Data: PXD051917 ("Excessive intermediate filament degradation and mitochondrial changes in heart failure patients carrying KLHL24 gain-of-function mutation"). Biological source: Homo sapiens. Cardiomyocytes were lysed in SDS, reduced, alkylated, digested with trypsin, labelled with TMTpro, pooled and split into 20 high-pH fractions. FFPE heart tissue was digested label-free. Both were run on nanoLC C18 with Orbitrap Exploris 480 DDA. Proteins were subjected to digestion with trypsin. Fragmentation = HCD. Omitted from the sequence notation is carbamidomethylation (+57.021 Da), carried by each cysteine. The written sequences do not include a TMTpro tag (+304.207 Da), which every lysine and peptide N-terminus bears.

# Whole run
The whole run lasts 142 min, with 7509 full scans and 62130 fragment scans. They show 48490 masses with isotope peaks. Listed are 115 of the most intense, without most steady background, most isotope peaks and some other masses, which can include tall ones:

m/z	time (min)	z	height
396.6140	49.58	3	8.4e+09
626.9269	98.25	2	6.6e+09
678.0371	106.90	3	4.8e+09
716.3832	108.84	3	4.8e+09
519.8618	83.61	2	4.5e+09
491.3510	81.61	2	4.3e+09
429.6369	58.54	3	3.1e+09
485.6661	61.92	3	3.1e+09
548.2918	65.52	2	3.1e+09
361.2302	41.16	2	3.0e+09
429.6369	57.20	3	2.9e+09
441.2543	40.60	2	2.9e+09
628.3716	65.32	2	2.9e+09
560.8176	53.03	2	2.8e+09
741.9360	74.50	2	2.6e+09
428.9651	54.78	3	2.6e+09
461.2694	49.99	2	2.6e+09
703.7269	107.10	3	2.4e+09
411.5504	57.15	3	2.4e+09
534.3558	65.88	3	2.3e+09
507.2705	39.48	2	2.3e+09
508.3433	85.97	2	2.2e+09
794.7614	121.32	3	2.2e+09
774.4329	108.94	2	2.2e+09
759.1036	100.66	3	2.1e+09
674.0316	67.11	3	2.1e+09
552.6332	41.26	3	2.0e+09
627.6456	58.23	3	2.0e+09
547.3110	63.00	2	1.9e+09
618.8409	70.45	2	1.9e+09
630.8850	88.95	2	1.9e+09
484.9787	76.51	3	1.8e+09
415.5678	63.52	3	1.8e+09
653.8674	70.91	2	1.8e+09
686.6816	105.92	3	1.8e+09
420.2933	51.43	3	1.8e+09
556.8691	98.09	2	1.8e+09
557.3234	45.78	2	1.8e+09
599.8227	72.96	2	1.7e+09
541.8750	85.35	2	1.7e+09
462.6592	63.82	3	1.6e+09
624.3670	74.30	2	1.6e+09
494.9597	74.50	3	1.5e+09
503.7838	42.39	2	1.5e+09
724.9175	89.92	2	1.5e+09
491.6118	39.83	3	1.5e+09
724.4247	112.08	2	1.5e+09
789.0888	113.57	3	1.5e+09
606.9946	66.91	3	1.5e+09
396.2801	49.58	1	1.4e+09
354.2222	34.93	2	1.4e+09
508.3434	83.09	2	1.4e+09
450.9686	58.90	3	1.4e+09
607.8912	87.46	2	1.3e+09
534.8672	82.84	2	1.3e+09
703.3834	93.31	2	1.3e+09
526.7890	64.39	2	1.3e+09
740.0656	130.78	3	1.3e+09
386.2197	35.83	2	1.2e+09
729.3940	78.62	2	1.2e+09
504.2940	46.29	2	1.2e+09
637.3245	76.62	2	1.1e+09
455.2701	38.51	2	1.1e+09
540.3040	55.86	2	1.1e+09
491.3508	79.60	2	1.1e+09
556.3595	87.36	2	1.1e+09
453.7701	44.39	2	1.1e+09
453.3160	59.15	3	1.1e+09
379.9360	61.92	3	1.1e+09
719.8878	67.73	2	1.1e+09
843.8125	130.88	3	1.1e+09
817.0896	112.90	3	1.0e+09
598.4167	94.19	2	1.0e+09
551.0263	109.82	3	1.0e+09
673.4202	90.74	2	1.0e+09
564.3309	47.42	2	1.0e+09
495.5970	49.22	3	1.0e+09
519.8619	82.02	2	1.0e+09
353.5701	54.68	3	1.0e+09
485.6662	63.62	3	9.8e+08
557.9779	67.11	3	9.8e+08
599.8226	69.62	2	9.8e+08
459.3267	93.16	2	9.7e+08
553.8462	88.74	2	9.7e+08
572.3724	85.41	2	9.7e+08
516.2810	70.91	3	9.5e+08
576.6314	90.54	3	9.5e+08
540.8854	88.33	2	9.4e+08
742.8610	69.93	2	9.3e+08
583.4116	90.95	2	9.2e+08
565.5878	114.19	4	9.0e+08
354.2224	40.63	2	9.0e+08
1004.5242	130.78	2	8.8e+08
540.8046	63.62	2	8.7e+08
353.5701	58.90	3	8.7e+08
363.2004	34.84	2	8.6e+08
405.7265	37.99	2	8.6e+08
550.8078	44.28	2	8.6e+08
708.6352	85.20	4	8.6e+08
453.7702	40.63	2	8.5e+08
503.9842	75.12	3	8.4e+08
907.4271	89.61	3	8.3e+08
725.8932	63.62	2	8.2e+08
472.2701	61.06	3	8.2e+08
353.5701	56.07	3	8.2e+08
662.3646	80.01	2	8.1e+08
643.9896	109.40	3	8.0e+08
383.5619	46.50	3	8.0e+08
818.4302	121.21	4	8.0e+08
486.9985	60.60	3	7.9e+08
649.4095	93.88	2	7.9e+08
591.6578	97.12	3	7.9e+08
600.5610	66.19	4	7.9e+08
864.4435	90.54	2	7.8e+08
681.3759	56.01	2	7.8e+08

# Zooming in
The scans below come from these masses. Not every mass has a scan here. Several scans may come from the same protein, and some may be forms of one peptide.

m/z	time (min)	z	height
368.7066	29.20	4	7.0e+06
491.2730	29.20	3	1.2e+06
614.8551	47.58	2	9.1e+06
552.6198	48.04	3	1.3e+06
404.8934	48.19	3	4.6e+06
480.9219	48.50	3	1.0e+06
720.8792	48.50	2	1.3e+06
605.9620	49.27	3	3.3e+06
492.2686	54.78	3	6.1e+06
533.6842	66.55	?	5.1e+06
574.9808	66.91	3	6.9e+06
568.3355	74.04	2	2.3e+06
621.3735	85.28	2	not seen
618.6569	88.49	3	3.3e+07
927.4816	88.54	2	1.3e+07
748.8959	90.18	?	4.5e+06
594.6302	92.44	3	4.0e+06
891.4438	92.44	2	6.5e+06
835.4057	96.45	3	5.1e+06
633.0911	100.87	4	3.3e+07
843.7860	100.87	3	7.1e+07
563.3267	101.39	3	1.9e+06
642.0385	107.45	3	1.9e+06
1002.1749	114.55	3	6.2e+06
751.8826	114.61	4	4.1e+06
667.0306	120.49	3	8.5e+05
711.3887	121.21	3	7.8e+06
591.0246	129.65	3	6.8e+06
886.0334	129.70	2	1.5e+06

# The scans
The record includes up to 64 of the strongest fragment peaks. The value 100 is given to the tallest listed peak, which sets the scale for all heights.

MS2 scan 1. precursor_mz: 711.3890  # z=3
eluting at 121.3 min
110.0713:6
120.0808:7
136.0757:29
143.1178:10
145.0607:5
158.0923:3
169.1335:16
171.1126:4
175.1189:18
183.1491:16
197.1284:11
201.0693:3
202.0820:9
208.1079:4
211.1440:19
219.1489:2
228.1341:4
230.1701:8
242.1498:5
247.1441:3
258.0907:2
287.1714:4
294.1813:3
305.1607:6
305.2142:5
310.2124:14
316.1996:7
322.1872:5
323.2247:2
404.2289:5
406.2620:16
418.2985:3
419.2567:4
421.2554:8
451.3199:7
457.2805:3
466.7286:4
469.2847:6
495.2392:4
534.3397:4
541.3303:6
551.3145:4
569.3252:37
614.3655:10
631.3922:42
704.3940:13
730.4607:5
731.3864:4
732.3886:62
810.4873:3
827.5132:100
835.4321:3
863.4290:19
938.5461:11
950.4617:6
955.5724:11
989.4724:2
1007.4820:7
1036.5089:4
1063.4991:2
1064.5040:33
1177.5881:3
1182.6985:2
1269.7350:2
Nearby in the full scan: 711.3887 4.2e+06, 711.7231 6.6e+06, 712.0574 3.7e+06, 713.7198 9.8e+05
Labelled peaks:
ion	m/z
y1	175.1189
y2	322.1872
y3	421.2554
y4	534.3397
y5	631.3922
y5^2	316.1996
y6	730.4607
y7	827.5132
y8	955.5724
y11	1182.6985
y12	1269.7350
b1	406.2620
b2	569.3252
b3	732.3886
b4	863.4290
b5	950.4617
b6	1007.4820
b7	1064.5040
b8	1177.5881
y1-NH3	158.0923
y2-NH3	305.1607
y3-NH3	404.2289
y5-NH3	614.3655
y7-NH3	810.4873
y8-NH3	938.5461
b2-H2O	551.3145
b6-H2O	989.4724
a2	541.3303
a3	704.3940
a4	835.4321
a7	1036.5089
internal GL-CO	143.1178
internal SG	145.0607
internal PV-CO	169.1335
internal GL	171.1126
internal PI-CO	183.1491
internal PV	197.1284
internal SGG	202.0820
internal PI	211.1440
internal VF-CO	219.1489
internal GGL	228.1341
internal LQ	242.1498
internal VF	247.1441
internal PVP	294.1813
internal VPI	310.2124
internal PIVF	457.2805
immonium F	120.0808
immonium Y	136.0757
tag ion	305.2142
Rank 1: TYYMSGGLQPVPIVFR - 0.99
Source protein: Pyruvate dehydrogenase E1 component subunit beta, mitochondrial (PDHB, P11177)

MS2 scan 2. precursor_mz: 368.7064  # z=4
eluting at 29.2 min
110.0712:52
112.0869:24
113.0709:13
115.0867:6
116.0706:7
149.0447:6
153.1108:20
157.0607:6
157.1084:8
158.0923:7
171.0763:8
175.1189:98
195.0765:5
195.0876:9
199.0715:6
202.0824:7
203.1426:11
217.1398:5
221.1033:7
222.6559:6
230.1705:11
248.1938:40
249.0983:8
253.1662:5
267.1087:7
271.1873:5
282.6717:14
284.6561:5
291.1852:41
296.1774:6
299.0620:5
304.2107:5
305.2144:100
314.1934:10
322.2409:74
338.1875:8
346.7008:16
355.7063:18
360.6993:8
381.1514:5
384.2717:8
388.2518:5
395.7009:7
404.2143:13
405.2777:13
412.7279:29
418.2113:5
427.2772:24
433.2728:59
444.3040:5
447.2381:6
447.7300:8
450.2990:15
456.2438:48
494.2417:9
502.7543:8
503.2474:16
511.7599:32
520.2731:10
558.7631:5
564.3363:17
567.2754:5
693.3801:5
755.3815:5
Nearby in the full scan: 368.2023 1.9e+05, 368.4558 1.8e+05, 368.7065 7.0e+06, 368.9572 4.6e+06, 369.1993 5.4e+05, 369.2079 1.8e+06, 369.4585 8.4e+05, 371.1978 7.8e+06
Labelled peaks:
ion	m/z
y1	175.1189
y3	444.3040
y3^2	222.6559
y4^2	291.1852
y5^2	355.7063
y6^2	412.7279
y7^2	456.2438
y8^2	520.2731
b1	433.2728
y1-H2O	157.1084
y1-NH3	158.0923
y2-NH3	314.1934
y3-NH3	427.2772
y4-NH3	564.3363
y4-NH3^2	282.6717
y5-NH3	693.3801
y5-H2O^2	346.7008
y6-NH3^2	404.2143
y7-H2O^2	447.2381
y7-NH3^2	447.7300
y8-NH3^2	511.7599
a1	405.2777
internal SN	202.0824
internal EH-H2O	249.0983
internal EH	267.1087
internal NEH	381.1514
immonium H	110.0712
immonium R-NH3	112.0869
tag ion	305.2144
Rank 1: QQSNEHLRR - 0.99
Source protein: Alpha-actinin-4 (ACTN4, O43707)

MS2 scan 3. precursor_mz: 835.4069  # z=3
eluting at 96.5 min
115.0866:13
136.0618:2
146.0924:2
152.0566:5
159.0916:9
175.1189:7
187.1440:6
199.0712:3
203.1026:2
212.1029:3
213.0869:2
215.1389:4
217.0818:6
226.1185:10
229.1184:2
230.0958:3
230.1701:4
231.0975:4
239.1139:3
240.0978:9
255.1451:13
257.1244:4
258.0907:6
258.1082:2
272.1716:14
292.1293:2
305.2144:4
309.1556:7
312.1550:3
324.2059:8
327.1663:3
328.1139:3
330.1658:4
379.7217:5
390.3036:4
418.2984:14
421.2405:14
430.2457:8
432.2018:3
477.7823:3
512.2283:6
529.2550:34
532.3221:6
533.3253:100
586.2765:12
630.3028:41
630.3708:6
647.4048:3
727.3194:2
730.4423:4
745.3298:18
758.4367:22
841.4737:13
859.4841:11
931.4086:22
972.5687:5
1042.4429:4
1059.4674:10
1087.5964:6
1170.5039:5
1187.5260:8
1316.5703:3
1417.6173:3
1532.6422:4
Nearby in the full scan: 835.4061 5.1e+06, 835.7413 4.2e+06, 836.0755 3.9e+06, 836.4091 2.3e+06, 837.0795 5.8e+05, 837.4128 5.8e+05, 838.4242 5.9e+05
Labelled peaks:
ion	m/z
y1	175.1189
y2	272.1716
y3	432.2018
y4	529.2550
y5	630.3028
y6	745.3298
y7	931.4086
y8	1059.4674
y9	1187.5260
y10	1316.5703
y11	1417.6173
y12	1532.6422
b1	418.2984
b2	533.3253
b4	758.4367
b5	859.4841
b6	972.5687
b7	1087.5964
y2-NH3	255.1451
y4-NH3	512.2283
y6-H2O	727.3194
y8-NH3	1042.4429
y9-NH3	1170.5039
b5-H2O	841.4737
a1	390.3036
a4	730.4423
internal TL-CO	187.1440
internal DT-H2O	199.0712
internal TE-CO	203.1026
internal DP	213.0869
internal TL	215.1389
internal DT	217.0818
internal PQ	226.1185
internal LD	229.1184
internal PC-CO	230.0958
internal TE	231.0975
internal EQ-H2O	240.0978
internal QQ	257.1244
internal PC	258.0907
internal EQ	258.1082
internal PQT-H2O	309.1556
internal TLD-H2O	312.1550
internal PQT	327.1663
internal TLD	330.1658
immonium W	159.0916
tag ion	305.2144
Rank 1: LDPQTLDTEQQWDTPCPR - 0.99
Source protein: Olfactomedin-like protein 3 (OLFML3, Q9NRN5)

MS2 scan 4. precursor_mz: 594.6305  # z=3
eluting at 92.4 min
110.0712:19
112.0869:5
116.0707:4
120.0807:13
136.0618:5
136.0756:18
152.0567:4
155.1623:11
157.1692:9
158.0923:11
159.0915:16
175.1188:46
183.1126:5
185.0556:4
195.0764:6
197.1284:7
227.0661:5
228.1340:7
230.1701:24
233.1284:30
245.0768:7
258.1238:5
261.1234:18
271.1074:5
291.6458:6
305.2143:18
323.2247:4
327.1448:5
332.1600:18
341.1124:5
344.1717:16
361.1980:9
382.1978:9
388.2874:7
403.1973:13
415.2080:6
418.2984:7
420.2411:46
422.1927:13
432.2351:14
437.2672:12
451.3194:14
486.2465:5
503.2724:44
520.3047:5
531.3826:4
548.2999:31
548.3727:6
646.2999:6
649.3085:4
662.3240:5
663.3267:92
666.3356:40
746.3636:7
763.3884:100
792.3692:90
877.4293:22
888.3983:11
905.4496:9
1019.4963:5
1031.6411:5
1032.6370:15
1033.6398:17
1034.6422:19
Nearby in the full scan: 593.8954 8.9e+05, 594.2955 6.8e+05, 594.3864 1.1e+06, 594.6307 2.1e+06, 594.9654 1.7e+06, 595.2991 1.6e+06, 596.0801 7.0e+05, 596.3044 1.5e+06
Labelled peaks:
ion	m/z
y1	175.1188
y2	361.1980
y3	432.2351
y4	503.2724
y5	666.3356
y6	763.3884
y6^2	382.1978
y7	877.4293
b1	420.2411
b2	548.2999
b3	663.3267
b4	792.3692
b5	905.4496
b6	1019.4963
y1-NH3	158.0923
y2-NH3	344.1717
y3-NH3	415.2080
y4-NH3	486.2465
y5-NH3	649.3085
y6-NH3	746.3636
b3-NH3	646.2999
a2	520.3047
internal DE-H2O	227.0661
internal LN	228.1340
internal PY-CO	233.1284
internal DE	245.0768
internal AW	258.1238
internal PY	261.1234
internal PYA	332.1600
internal PYAA	403.1973
immonium R-NH3	112.0869
immonium Y	136.0756
immonium W	159.0915
tag ion	305.2143
Rank 1: DQDELNPYAAWR - 0.99
Source protein: Mitochondrial import inner membrane translocase subunit TIM44 (TIMM44, O43615)

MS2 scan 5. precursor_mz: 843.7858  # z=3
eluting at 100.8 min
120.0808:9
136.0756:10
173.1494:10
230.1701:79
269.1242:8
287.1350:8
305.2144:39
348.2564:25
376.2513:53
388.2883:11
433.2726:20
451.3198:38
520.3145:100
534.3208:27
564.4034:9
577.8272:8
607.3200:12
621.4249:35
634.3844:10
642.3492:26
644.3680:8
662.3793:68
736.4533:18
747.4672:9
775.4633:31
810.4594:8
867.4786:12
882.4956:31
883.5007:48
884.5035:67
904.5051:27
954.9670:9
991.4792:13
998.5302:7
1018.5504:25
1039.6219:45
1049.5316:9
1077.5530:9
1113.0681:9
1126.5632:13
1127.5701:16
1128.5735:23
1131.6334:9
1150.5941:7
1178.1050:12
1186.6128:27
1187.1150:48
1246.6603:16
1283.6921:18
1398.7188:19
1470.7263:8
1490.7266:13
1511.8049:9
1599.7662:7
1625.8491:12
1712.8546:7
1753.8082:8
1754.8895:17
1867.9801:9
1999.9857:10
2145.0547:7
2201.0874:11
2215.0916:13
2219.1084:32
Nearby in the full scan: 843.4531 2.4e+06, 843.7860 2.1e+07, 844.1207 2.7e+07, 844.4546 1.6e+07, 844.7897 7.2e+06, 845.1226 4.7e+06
Labelled peaks:
ion	m/z
y1	451.3198
y2	564.4034
y3	621.4249
y4	736.4533
y6	1039.6219
y6^2	520.3145
y7^2	577.8272
y8	1283.6921
y8^2	642.3492
y9	1398.7188
y10	1511.8049
y11	1625.8491
y12	1754.8895
y13	1867.9801
y16^2	1077.5530
b1	376.2513
b2	433.2726
b3	534.3208
b4	662.3793
b5	775.4633
b6	904.5051
b7	1018.5504
b8	1131.6334
b9	1246.6603
b11	1490.7266
b14^2	954.9670
b4-H2O	644.3680
a1	348.2564
a4	634.3844
a5	747.4672
internal GTQ-H2O	269.1242
internal GTQ	287.1350
immonium F	120.0808
tag ion	305.2144
Rank 1: AGTQIENIDEDFRDGLK - 0.99
Source protein: Alpha-actinin-4 (ACTN4, O43707)

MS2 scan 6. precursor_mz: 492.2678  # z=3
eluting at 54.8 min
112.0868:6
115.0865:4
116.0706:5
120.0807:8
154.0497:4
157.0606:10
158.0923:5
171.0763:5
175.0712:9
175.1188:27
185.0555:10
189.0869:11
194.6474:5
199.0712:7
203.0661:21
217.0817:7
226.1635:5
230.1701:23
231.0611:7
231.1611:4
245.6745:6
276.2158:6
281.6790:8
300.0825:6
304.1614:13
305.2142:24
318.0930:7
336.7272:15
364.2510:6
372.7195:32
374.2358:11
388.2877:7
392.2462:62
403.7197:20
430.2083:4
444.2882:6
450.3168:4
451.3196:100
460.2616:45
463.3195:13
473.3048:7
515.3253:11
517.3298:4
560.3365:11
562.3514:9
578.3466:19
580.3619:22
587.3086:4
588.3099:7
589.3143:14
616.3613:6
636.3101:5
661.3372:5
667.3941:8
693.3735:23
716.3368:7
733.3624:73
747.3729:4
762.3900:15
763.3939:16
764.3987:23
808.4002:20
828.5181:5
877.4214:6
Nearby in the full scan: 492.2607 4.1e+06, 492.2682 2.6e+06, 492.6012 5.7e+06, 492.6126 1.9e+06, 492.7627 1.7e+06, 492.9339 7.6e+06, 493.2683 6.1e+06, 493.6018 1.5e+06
Labelled peaks:
ion	m/z
y1	451.3196
y1^2	226.1635
y2	580.3619
y3	667.3941
b1	392.2462
b3	578.3466
b4	693.3735
b5	808.4002
y2-H2O	562.3514
y2-H2O^2	281.6790
b2-H2O	473.3048
b3-H2O	560.3365
b6-H2O	877.4214
a1	364.2510
a2	463.3195
internal SDD-H2O	300.0825
internal SDD	318.0930
tag ion	305.2142
Rank 1: SVSDDSEK - 0.99
Source protein: Cullin-3 (CUL3, Q13618)

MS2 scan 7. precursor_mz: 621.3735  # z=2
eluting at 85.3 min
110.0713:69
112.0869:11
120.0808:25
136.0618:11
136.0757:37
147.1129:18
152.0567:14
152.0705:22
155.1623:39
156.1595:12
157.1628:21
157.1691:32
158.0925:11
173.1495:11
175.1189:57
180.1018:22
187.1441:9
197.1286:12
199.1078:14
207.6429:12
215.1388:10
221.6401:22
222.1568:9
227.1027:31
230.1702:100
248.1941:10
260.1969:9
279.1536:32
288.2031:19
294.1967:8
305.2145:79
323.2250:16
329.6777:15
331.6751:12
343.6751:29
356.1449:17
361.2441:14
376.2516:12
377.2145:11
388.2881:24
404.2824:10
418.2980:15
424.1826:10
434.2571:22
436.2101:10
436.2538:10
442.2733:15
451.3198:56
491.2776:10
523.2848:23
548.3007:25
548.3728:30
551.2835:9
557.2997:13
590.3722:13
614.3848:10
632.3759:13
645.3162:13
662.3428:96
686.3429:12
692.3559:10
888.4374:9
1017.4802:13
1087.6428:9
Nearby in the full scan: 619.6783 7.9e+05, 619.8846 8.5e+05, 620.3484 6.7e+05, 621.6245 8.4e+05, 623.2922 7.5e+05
Labelled peaks: no assignments
Rank 1: unidentified

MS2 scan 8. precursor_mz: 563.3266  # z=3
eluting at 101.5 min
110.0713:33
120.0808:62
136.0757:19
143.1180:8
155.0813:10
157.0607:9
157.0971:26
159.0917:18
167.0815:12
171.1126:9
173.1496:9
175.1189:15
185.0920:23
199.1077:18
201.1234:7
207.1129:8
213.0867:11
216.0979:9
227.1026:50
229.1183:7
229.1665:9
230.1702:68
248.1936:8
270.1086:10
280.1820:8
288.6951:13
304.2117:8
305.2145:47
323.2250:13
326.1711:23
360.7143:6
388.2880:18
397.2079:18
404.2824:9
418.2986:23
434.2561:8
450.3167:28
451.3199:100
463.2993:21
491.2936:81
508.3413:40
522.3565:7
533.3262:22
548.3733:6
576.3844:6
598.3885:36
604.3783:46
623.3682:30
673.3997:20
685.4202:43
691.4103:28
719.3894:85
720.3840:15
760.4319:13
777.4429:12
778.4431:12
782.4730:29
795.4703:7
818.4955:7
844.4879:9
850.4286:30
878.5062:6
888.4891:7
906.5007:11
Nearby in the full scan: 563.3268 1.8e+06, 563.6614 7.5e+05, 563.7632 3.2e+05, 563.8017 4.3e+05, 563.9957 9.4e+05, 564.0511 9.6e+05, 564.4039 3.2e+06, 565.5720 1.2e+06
Labelled peaks:
ion	m/z
y1	451.3199
y2	598.3885
y3	685.4202
y4	782.4730
b1	491.2936
b2	604.3783
b3	691.4103
b4	778.4431
b5	906.5007
b3-H2O	673.3997
b4-H2O	760.4319
b5-H2O	888.4891
a1	463.2993
a2	576.3844
a5	878.5062
parent^2	844.4879
immonium F	120.0808
immonium W	159.0917
tag ion	305.2145
Rank 1: WLSSQPSFK - 0.99
Source protein: Cyclin-T1 (CCNT1, O60563)

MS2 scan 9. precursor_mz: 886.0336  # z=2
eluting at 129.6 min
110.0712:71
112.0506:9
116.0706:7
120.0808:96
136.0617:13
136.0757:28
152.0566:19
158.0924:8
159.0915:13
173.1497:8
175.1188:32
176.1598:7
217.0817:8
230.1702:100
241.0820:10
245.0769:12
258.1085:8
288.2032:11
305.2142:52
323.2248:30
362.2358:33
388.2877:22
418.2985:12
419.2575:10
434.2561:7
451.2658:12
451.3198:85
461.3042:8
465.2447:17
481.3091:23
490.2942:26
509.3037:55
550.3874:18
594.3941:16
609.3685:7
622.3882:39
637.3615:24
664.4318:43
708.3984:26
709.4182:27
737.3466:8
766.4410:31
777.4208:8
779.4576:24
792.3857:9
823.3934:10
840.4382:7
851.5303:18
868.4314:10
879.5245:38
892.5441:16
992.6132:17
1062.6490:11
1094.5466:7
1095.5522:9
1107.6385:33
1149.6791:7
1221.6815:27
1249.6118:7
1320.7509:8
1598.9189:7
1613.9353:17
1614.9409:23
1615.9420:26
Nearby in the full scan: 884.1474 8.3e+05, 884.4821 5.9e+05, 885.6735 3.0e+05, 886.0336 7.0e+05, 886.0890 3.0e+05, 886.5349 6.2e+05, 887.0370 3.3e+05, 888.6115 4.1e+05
Labelled peaks:
ion	m/z
y1	451.3198
y2	550.3874
y3	664.4318
y4	779.4576
y5	892.5441
y7	1062.6490
y8	1149.6791
b1	362.2358
b2	509.3037
b3	622.3882
b4	709.4182
b5	766.4410
b6	879.5245
b7	992.6132
b8	1107.6385
b9	1221.6815
b10	1320.7509
a2	481.3091
a3	594.3941
a6	851.5303
immonium F	120.0808
tag ion	305.2142
Rank 1: GFLSGLLDNVK - 0.99
Source protein: Mitochondrial import inner membrane translocase subunit TIM44 (TIMM44, O43615)

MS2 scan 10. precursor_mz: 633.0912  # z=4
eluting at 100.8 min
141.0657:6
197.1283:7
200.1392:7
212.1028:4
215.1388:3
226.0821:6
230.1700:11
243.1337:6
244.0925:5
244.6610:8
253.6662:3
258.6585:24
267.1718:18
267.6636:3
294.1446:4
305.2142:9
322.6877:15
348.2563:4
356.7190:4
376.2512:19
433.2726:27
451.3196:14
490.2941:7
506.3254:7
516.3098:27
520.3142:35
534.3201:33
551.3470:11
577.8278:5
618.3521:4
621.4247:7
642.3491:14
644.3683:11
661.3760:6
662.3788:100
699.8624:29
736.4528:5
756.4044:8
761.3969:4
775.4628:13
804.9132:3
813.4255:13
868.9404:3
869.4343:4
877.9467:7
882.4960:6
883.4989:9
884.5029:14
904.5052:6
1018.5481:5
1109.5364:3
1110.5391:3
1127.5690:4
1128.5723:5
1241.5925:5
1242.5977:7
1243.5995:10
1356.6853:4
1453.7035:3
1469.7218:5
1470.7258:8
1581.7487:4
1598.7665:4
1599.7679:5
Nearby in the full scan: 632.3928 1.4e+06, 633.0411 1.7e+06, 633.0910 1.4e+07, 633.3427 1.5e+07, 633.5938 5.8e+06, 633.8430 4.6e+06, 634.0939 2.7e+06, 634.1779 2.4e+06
The same neutral mass as scan 5, at another charge and at about the same time. Recurring here: scan 5's b6, b7, y1, y3, y4, y6^2, y7^2 and y8^2.
Labelled peaks:
ion	m/z
y1	451.3196
y3	621.4247
y4	736.4528
y6^2	520.3142
y7^2	577.8278
y8^2	642.3491
y9^2	699.8624
y10^2	756.4044
y11^2	813.4255
y12^2	877.9467
b1	376.2512
b2	433.2726
b3	534.3201
b4	662.3788
b5	775.4628
b6	904.5052
b7	1018.5481
y11-NH3^2	804.9132
y12-H2O^2	868.9404
y12-NH3^2	869.4343
b3-H2O	516.3098
b4-H2O	644.3683
a1	348.2563
a3	506.3254
internal IE-CO	215.1388
internal EN-H2O	226.0821
internal IE	243.1337
internal EN	244.0925
tag ion	305.2142
Rank 1: AGTQIENIDEDFRDGLK - 0.99
Source protein: Alpha-actinin-4 (ACTN4, O43707)

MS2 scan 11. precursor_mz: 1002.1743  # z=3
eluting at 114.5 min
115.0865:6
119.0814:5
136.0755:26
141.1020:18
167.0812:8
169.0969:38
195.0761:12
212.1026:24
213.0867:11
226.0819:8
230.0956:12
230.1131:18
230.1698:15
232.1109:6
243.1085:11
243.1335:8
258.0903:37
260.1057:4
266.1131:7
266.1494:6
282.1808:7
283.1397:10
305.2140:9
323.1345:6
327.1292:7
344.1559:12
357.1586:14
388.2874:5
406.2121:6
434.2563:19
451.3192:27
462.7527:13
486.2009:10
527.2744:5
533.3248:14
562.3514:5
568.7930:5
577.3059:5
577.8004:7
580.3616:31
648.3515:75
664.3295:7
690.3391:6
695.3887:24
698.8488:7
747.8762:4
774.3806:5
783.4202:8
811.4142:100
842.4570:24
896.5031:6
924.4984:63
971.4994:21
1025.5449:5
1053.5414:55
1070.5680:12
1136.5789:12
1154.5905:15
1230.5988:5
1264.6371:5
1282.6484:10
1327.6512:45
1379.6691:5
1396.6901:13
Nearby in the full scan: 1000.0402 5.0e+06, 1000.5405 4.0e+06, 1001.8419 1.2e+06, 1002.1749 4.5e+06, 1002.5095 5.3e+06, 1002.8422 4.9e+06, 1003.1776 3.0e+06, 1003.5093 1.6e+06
Labelled peaks:
ion	m/z
y1	451.3192
y2	580.3616
y3	695.3887
y4	842.4570
y5	971.4994
y6	1070.5680
y7	1230.5988
y8	1327.6512
y8^2	664.3295
b1	434.2563
b2	533.3248
b3	648.3515
b4	811.4142
b5	924.4984
b6	1053.5414
b7	1154.5905
b8	1282.6484
b9	1396.6901
y2-H2O	562.3514
y6-NH3^2	527.2744
y10-NH3^2	747.8762
b7-H2O	1136.5789
b8-H2O	1264.6371
b9-NH3	1379.6691
a4	783.4202
a5	896.5031
a6	1025.5449
internal PA-CO	141.1020
internal PA	169.0969
internal NP	212.1026
internal PC-CO	230.0956
internal TQ	230.1131
internal CV-CO	232.1109
internal QN	243.1085
internal LE	243.1335
internal PC	258.0903
internal CV	260.1057
internal PAL	282.1808
internal NPA	283.1397
internal TQN	344.1559
internal PCV	357.1586
internal PCVE	486.2009
immonium Y	136.0755
tag ion	305.2140
Rank 1: EVDYLETQNPALPCVEFDEK - 0.99
Source protein: Olfactomedin-like protein 3 (OLFML3, Q9NRN5)

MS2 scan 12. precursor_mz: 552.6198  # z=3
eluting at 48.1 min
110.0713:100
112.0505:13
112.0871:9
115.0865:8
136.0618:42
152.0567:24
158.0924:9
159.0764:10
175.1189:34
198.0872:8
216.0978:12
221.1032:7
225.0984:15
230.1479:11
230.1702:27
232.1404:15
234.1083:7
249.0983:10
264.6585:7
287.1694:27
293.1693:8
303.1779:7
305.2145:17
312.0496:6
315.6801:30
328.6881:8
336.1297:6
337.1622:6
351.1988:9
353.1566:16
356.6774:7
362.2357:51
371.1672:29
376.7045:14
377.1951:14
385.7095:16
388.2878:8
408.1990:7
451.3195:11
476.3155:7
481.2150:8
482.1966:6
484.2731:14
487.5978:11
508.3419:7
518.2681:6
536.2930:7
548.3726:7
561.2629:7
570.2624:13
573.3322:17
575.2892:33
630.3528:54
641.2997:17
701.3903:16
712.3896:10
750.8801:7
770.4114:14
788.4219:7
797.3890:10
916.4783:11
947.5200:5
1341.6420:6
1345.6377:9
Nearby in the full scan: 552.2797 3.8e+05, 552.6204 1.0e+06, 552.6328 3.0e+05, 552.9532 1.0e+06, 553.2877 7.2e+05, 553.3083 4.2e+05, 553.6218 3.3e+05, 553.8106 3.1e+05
Labelled peaks:
ion	m/z
y2	234.1083
y3	371.1672
y5	570.2624
y6	641.2997
y8	797.3890
b1	362.2357
b3	573.3322
b4	630.3528
b5	701.3903
b6	788.4219
b8	916.4783
y2-H2O	216.0978
y3-H2O	353.1566
y4-H2O	481.2150
y4-NH3	482.1966
b6-H2O	770.4114
internal AQH	337.1622
internal AAQH	408.1990
immonium H	110.0713
tag ion	305.2145
Rank 1: GPNGASAGVAAQHSQ - 0.99
Source protein: Pyruvate dehydrogenase E1 component subunit beta, mitochondrial (PDHB, P11177)

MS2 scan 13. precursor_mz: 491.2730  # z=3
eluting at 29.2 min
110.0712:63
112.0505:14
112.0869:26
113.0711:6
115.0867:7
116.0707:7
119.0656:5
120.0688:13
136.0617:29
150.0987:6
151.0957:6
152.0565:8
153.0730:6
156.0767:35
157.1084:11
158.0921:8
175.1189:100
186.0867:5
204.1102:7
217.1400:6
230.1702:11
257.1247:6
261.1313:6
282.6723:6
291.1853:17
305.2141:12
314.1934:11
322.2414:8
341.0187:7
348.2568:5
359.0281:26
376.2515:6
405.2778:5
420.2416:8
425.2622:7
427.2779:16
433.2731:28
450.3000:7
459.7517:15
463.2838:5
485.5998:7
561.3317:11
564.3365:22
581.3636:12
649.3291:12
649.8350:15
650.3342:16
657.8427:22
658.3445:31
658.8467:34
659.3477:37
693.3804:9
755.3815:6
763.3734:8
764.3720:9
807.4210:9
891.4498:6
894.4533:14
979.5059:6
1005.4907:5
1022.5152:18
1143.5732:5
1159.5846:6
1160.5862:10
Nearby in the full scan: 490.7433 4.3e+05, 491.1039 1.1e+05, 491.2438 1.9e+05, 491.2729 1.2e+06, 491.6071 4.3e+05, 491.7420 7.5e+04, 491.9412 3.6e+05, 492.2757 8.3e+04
Same neutral mass as scan 2, in a different charge state and at about the same time. Shared peaks include that scan's b1, y1 and y4^2.
Labelled peaks:
ion	m/z
y1	175.1189
y4	581.3636
y4^2	291.1853
b1	433.2731
b2	561.3317
b5	891.4498
y1-H2O	157.1084
y1-NH3	158.0921
y2-NH3	314.1934
y3-NH3	427.2779
y4-NH3	564.3365
y4-NH3^2	282.6723
y5-NH3	693.3804
y6-NH3	807.4210
y7-NH3	894.4533
y8-NH3	1022.5152
a1	405.2778
parent-NH3^3	485.5998
immonium H	110.0712
immonium R-NH3	112.0869
tag ion	305.2141
Rank 1: QQSNEHLRR - 0.99
Source protein: Alpha-actinin-4 (ACTN4, O43707)

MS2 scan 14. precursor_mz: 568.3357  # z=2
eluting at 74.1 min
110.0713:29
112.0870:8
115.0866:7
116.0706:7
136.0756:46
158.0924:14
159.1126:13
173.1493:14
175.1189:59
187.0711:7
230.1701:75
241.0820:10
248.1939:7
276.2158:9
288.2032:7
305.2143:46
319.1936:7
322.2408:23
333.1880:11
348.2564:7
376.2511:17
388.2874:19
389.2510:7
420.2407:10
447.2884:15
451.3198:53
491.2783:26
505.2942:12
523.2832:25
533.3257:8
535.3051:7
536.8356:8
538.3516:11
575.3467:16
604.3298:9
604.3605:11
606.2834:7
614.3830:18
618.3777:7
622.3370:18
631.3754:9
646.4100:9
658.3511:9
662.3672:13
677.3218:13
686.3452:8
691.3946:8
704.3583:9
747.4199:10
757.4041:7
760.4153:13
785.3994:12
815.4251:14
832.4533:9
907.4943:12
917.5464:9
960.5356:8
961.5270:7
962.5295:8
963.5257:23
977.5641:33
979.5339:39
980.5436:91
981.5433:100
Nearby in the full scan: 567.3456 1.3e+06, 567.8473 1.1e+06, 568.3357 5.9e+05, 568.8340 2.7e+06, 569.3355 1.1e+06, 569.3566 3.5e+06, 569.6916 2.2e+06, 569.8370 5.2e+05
Labelled peaks:
ion	m/z
y1	175.1189
y2	288.2032
y3	389.2510
y5	631.3754
y6	760.4153
b1	376.2511
b2	505.2942
b3	618.3777
b4	747.4199
y1-NH3	158.0924
a1	348.2564
immonium R-NH3	112.0870
tag ion	305.2143
Rank 1: AELETLR - 0.90
Source protein: Potassium channel subfamily K member 6 (KCNK6, Q9Y257)

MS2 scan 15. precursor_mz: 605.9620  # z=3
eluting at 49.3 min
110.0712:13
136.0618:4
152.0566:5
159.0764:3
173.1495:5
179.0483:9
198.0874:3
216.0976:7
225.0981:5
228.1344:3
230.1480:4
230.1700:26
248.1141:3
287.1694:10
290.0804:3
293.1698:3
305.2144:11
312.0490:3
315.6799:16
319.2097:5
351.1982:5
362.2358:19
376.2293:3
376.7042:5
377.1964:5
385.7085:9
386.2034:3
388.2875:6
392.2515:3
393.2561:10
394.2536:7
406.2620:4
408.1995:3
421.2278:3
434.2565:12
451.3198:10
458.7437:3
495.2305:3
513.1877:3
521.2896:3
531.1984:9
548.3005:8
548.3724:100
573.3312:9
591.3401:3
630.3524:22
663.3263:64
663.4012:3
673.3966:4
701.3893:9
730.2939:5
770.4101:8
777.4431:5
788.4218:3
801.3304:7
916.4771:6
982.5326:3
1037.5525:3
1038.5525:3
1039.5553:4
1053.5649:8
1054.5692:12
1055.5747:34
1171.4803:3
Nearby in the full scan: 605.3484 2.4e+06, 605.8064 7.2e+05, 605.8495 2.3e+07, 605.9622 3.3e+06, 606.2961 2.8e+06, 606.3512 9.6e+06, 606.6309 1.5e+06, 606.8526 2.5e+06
Compared with scan 12, the neutral mass is about 160.03 Da heavier. Recurring here: scan 12's b1, b3, b4, b5, b6 and b8. Moved by the same mass: scan 12's y3 to 531.1984 (y4 here), y5 to 730.2939 (y6 here), y6 to 801.3304 (y7 here).
Labelled peaks:
ion	m/z
y1	179.0483
y4	531.1984
y6	730.2939
y7	801.3304
b1	362.2358
b3	573.3312
b4	630.3524
b5	701.3893
b6	788.4218
b8	916.4771
y2-NH3	290.0804
y4-H2O	513.1877
b6-H2O	770.4101
a5	673.3966
internal GAS-H2O	198.0874
internal GAS	216.0976
internal AGV	228.1344
internal AAQH	408.1995
immonium H	110.0712
tag ion	305.2144
Rank 1: GPNGASAGVAAQHSQC - 0.99
Source protein: Pyruvate dehydrogenase E1 component subunit beta, mitochondrial (PDHB, P11177)

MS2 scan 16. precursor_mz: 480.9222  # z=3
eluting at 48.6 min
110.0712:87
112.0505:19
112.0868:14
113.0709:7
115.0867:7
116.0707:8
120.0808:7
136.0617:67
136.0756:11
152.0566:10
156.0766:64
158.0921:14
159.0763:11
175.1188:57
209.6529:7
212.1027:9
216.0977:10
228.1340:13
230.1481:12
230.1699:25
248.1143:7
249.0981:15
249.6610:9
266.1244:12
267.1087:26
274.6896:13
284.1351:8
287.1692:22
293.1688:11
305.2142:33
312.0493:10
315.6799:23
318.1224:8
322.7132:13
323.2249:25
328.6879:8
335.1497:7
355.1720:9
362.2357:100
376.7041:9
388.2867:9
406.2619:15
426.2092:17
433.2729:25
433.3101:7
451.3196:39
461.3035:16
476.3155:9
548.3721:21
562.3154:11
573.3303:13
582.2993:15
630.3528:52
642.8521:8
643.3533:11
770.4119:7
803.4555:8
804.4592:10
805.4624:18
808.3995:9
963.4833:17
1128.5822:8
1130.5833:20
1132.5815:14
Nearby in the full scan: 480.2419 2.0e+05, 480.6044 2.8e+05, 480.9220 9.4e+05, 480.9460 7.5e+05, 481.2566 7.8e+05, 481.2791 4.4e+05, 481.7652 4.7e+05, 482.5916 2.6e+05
Against scan 12, this peptide measures about 215.09 Da lighter. The peaks in common include scan 12's b1, b3 and b4. Shifted by that mass: scan 12's y3 to 156.0766 (y1 here), y5 to 355.1720 (y3 here), y6 to 426.2092 (y4 here), y8 to 582.2993 (y6 here).
Labelled peaks:
ion	m/z
y1	156.0766
y2	284.1351
y3	355.1720
y4	426.2092
y6	582.2993
b1	362.2357
b3	573.3303
b4	630.3528
y2-H2O	266.1244
y2-NH3	267.1087
b6-H2O	770.4119
internal GAS	216.0977
internal AGV	228.1340
immonium H	110.0712
tag ion	305.2142
Rank 1: GPNGASAGVAAQH - 0.99
Source protein: Pyruvate dehydrogenase E1 component subunit beta, mitochondrial (PDHB, P11177)

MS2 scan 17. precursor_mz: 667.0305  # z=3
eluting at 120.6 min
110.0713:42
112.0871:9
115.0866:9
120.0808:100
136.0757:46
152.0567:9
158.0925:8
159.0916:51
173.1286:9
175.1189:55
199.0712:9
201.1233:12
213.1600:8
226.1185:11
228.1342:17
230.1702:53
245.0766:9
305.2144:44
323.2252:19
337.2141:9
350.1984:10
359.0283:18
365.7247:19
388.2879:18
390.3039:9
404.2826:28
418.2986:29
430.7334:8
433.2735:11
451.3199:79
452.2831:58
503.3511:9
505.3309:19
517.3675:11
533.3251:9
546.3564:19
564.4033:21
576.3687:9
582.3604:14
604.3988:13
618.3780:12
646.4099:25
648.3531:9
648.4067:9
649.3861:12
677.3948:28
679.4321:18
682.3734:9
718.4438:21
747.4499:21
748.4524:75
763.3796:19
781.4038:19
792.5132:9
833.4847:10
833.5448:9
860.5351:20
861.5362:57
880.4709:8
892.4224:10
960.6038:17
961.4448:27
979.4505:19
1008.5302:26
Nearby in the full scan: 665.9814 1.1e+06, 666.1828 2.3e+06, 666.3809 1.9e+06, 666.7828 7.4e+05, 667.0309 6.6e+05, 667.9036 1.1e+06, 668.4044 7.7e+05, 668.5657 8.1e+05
Labelled peaks:
ion	m/z
y1	175.1189
y7	781.4038
y8	880.4709
y10	1008.5302
b1	452.2831
b3	677.3948
y1-NH3	158.0925
internal GAV	228.1342
immonium R-NH3	112.0871
immonium F	120.0808
tag ion	305.2144
Rank 1: FPQNSIGAVGSAMFLR - 0.90
Source protein: Neurofibromin (NF1, P21359)

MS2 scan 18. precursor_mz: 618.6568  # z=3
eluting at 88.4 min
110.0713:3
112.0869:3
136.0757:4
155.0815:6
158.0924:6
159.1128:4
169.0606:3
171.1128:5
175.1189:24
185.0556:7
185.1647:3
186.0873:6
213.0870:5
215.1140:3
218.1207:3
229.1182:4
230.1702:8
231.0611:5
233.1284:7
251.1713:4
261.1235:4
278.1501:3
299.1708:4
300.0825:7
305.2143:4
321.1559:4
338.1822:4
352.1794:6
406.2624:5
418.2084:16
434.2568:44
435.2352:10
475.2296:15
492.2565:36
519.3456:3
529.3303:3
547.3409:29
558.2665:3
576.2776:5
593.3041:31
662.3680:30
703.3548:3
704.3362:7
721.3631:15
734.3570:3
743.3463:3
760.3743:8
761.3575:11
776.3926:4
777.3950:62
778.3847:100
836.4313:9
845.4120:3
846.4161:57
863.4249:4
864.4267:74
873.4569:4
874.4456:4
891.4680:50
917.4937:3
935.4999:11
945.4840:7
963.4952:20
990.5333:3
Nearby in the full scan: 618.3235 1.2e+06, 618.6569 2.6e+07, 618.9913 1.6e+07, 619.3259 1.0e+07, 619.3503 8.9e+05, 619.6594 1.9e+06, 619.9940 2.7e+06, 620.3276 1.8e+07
Labelled peaks:
ion	m/z
y1	175.1189
y2	338.1822
y3	435.2352
y3^2	218.1207
y4	492.2565
y5	593.3041
y6	721.3631
y7	778.3847
y8	891.4680
y9	990.5333
b1	434.2568
b2	547.3409
b3	662.3680
b4	777.3950
b5	864.4267
b6	963.4952
y1-NH3	158.0924
y2-NH3	321.1559
y3-NH3	418.2084
y4-NH3	475.2296
y5-NH3	576.2776
y6-H2O	703.3548
y6-NH3	704.3362
y6-H2O^2	352.1794
y7-H2O	760.3743
y7-NH3	761.3575
y8-H2O	873.4569
y8-NH3	874.4456
b2-H2O	529.3303
b5-H2O	846.4161
b6-H2O	945.4840
a1	406.2624
a2	519.3456
a5	836.4313
a6	935.4999
internal GP	155.0815
internal LG	171.1128
internal GQ	186.0873
internal ID	229.1182
internal DD	231.0611
internal PY-CO	233.1284
internal PY	261.1235
internal LGQ	299.1708
immonium R-NH3	112.0869
immonium Y	136.0757
tag ion	305.2143
Rank 1: EIDDSVLGQTGPYR - 0.99
Source protein: Mitochondrial import inner membrane translocase subunit TIM44 (TIMM44, O43615)

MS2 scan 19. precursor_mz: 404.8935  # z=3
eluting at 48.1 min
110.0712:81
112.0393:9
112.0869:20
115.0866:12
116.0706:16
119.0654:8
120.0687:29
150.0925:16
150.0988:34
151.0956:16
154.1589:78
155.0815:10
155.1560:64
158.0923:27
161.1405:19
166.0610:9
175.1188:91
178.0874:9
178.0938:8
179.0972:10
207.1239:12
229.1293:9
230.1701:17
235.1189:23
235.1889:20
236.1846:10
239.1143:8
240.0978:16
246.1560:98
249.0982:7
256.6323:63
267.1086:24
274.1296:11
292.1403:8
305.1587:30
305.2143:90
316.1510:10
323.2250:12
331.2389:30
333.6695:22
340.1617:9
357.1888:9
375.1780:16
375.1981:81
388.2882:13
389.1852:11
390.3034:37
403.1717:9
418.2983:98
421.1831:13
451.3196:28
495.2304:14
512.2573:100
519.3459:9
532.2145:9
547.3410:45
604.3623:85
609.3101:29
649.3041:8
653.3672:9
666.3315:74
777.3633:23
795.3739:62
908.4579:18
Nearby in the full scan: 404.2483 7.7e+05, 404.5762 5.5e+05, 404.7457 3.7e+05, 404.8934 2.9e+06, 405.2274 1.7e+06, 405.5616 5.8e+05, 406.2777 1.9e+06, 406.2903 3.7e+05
Labelled peaks:
ion	m/z
y1	175.1188
y2	246.1560
y3	375.1981
y4	512.2573
y4^2	256.6323
y5	609.3101
y5^2	305.1587
y6	666.3315
y6^2	333.6695
y7	795.3739
b1	418.2983
b2	547.3410
b3	604.3623
y1-NH3	158.0923
y2-NH3	229.1293
y3-H2O	357.1888
y3-H2O^2	179.0972
y4-NH3	495.2304
y6-NH3	649.3041
y7-H2O	777.3633
y7-H2O^2	389.1852
a1	390.3034
a2	519.3459
internal GP	155.0815
internal PH-CO	207.1239
internal PH	235.1189
internal HE-CO	239.1143
internal HE-H2O	249.0982
internal HE	267.1086
internal GPH	292.1403
internal EGPH	421.1831
immonium H	110.0712
immonium R-NH3	112.0869
tag ion	305.2143
Rank 1: LEGPHEAR - 0.99
Source protein: Potassium channel subfamily K member 6 (KCNK6, Q9Y257)

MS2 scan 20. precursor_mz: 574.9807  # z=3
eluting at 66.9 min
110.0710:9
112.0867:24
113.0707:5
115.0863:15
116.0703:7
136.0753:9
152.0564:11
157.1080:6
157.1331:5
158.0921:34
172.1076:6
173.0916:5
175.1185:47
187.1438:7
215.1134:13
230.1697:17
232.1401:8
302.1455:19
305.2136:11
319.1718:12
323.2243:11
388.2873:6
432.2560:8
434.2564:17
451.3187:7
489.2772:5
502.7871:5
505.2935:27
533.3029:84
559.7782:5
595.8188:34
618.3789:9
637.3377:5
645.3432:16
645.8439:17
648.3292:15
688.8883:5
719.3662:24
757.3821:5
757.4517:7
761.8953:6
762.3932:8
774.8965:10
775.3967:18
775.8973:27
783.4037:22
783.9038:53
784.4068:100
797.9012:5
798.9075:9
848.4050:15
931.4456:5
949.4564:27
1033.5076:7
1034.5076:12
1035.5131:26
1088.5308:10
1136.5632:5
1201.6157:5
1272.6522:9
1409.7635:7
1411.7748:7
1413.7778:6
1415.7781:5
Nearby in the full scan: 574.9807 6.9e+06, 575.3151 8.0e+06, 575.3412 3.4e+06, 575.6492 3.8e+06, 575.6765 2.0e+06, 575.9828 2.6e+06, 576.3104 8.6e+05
Labelled peaks:
ion	m/z
y1	175.1185
y2	232.1401
y3	319.1718
y4	432.2560
y5	533.3029
y6	648.3292
y7	719.3662
y8	848.4050
y9	949.4564
y12^2	645.3432
b1	434.2564
b2	505.2935
b3	618.3789
b6^2	502.7871
b8^2	595.8188
y1-H2O	157.1080
y1-NH3	158.0921
y2-NH3	215.1134
y3-NH3	302.1455
y9-H2O	931.4456
y10-NH3	1088.5308
y11-NH3	1201.6157
y12-NH3	1272.6522
b4-NH3	757.4517
b9-H2O^2	637.3377
immonium R-NH3	112.0867
tag ion	305.2136
y12^2+i	645.8439
Rank 1: EALRTEADTISGR - 0.99
Source protein: Olfactomedin-like protein 3 (OLFML3, Q9NRN5)

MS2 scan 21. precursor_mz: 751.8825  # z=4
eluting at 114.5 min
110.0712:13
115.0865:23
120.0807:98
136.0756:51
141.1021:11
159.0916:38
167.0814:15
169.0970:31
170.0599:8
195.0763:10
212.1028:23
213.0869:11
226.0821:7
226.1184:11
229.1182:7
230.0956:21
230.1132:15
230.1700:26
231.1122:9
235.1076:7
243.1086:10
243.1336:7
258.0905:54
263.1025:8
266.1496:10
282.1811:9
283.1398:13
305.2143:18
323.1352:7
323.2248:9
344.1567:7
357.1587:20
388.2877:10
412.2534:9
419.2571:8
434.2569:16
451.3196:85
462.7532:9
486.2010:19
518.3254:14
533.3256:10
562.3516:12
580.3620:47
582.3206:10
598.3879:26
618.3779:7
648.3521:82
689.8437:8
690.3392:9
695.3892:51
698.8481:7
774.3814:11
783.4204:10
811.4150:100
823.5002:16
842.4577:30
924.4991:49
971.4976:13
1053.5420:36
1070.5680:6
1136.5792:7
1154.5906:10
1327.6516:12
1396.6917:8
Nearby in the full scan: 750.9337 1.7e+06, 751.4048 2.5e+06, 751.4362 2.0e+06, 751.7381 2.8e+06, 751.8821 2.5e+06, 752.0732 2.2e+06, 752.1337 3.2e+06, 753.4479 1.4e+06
Same neutral mass as scan 11, at another charge and at about the same time. Recurring here: that scan's b9, y1, y2, y3, y4, y5, y6 and y8.
Labelled peaks:
ion	m/z
y1	451.3196
y2	580.3620
y3	695.3892
y4	842.4577
y5	971.4976
y6	1070.5680
y8	1327.6516
b1	434.2569
b2	533.3256
b3	648.3521
b4	811.4150
b5	924.4991
b6	1053.5420
b7	1154.5906
b9	1396.6917
y2-H2O	562.3516
b7-H2O	1136.5792
a4	783.4204
internal PA-CO	141.1021
internal PA	169.0970
internal NP	212.1028
internal VE	229.1182
internal PC-CO	230.0956
internal TQ	230.1132
internal FD-CO	235.1076
internal QN	243.1086
internal LE	243.1336
internal PC	258.0905
internal FD	263.1025
internal PAL	282.1811
internal NPA	283.1398
internal TQN	344.1567
internal PCV	357.1587
internal PCVE	486.2010
immonium F	120.0807
immonium Y	136.0756
tag ion	305.2143
Rank 1: EVDYLETQNPALPCVEFDEK - 0.99
Source protein: Olfactomedin-like protein 3 (OLFML3, Q9NRN5)

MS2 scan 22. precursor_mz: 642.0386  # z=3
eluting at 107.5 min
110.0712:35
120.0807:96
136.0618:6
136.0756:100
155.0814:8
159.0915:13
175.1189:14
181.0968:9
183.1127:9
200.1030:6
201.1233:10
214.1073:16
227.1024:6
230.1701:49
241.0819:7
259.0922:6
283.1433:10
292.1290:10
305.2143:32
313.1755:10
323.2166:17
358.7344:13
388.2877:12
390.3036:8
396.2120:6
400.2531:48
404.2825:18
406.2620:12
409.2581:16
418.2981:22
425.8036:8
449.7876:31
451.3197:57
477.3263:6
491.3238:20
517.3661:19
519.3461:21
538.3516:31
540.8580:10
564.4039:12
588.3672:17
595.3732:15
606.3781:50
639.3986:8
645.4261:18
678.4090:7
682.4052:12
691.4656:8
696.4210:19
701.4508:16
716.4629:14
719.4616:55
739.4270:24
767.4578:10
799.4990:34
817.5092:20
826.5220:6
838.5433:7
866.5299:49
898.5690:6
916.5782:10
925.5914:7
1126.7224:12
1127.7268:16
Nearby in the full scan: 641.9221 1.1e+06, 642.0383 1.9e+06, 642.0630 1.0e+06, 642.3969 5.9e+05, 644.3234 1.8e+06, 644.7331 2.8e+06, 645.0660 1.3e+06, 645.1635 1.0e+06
Labelled peaks:
ion	m/z
y1	451.3197
y2	538.3516
y3	639.3986
y4	696.4210
y5	767.4578
b1	406.2620
b2	519.3461
b3	606.3781
b4	719.4616
b5	866.5299
y4-H2O	678.4090
b3-H2O	588.3672
b4-H2O	701.4508
a4	691.4656
internal LS-H2O	183.1127
internal QA	200.1030
internal LS	201.1233
internal YQ	292.1290
immonium F	120.0807
immonium Y	136.0756
tag ion	305.2143
Rank 1: TLSIFYQAGTSK - 0.99
Source protein: Neurofibromin (NF1, P21359)

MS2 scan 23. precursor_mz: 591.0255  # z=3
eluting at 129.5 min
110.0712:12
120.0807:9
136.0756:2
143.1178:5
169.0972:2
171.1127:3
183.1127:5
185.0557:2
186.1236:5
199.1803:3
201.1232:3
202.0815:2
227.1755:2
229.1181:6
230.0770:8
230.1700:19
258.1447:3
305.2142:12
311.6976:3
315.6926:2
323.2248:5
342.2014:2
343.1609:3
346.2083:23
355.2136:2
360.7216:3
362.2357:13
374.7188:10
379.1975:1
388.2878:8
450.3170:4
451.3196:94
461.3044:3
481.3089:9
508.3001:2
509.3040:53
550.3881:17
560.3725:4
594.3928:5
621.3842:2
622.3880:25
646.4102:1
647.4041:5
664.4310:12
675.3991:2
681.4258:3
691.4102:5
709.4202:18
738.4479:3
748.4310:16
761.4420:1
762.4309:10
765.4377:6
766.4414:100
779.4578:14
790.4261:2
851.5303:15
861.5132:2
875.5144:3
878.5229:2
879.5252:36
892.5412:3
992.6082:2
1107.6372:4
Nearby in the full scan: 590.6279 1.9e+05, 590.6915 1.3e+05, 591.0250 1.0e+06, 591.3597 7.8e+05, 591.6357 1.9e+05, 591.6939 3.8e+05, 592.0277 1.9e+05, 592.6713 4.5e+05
Same neutral mass as scan 9, in a different charge state and at about the same time. Shared peaks include scan 9's b6, b7, b8, y1, y2, y3, y4 and y5.
Labelled peaks:
ion	m/z
y1	451.3196
y2	550.3881
y3	664.4310
y4	779.4578
y5	892.5412
b1	362.2357
b2	509.3040
b3	622.3880
b4	709.4202
b5	766.4414
b6	879.5252
b7	992.6082
b8	1107.6372
y3-NH3	647.4041
y4-H2O	761.4420
y4-NH3	762.4309
y5-NH3	875.5144
b4-H2O	691.4102
b5-H2O	748.4310
b6-H2O	861.5132
a2	481.3089
a3	594.3928
a4	681.4258
a5	738.4479
a6	851.5303
internal GL-CO	143.1178
internal GL	171.1127
internal LS-H2O	183.1127
internal LL-CO	199.1803
internal LS	201.1232
internal DN-CO	202.0815
internal LL	227.1755
internal LD	229.1181
internal DN	230.0770
internal LSG	258.1447
internal LLD	342.2014
internal LDN	343.1609
immonium F	120.0807
tag ion	305.2142
Rank 1: GFLSGLLDNVK - 0.99
Source protein: Mitochondrial import inner membrane translocase subunit TIM44 (TIMM44, O43615)

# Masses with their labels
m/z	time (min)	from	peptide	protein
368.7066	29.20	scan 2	QQSNEHLRR	ACTN4
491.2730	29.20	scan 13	QQSNEHLRR	ACTN4
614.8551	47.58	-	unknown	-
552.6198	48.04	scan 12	GPNGASAGVAAQHSQ	PDHB
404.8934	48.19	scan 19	LEGPHEAR	KCNK6
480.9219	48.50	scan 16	GPNGASAGVAAQH	PDHB
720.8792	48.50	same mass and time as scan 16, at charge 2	GPNGASAGVAAQH	PDHB
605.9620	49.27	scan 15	GPNGASAGVAAQHSQC	PDHB
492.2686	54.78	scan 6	SVSDDSEK	CUL3
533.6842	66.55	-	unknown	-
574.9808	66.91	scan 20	EALRTEADTISGR	OLFML3
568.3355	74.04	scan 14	AELETLR	KCNK6
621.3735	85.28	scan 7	unknown	-
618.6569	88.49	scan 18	EIDDSVLGQTGPYR	TIMM44
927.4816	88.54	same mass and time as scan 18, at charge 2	EIDDSVLGQTGPYR	TIMM44
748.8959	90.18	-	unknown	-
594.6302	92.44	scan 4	DQDELNPYAAWR	TIMM44
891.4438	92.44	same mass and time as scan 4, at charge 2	DQDELNPYAAWR	TIMM44
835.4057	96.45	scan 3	LDPQTLDTEQQWDTPCPR	OLFML3
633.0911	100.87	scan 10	AGTQIENIDEDFRDGLK	ACTN4
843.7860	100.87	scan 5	AGTQIENIDEDFRDGLK	ACTN4
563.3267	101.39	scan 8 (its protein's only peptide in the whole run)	WLSSQPSFK	CCNT1 (rests on one peptide)
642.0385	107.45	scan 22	TLSIFYQAGTSK	NF1
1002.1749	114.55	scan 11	EVDYLETQNPALPCVEFDEK	OLFML3
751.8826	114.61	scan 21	EVDYLETQNPALPCVEFDEK	OLFML3
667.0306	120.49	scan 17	FPQNSIGAVGSAMFLR	NF1
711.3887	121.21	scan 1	TYYMSGGLQPVPIVFR	PDHB
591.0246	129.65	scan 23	GFLSGLLDNVK	TIMM44
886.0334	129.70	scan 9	GFLSGLLDNVK	TIMM44

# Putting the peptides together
- Scans 1, 12, 15 and 16: 4 peptides of Pyruvate dehydrogenase E1 component subunit beta, mitochondrial (PDHB, P11177). These scans cover residues 130-161 of its 359 residues.
- Scans 2, 5, 10 and 13: 2 peptides of Alpha-actinin-4 (ACTN4, O43707). These scans cover residues 67-83 and 644-652 of its 911 residues.
- Scans 3, 11, 20 and 21: 3 peptides of Olfactomedin-like protein 3 (OLFML3, Q9NRN5). These scans cover residues 74-86, 93-112 and 301-318 of its 406 residues.
- Scans 4, 9, 18 and 23: 3 peptides of Mitochondrial import inner membrane translocase subunit TIM44 (TIMM44, O43615). These scans cover residues 58-68, 189-202 and 428-439 of its 452 residues.
- Scans 14 and 19: 2 peptides of Potassium channel subfamily K member 6 (KCNK6, Q9Y257). These scans cover residues 28-35 and 38-44 of its 313 residues.
- Scans 17 and 22: 2 peptides of Neurofibromin (NF1, P21359). These scans cover residues 1397-1412 and 1589-1600 of its 2839 residues.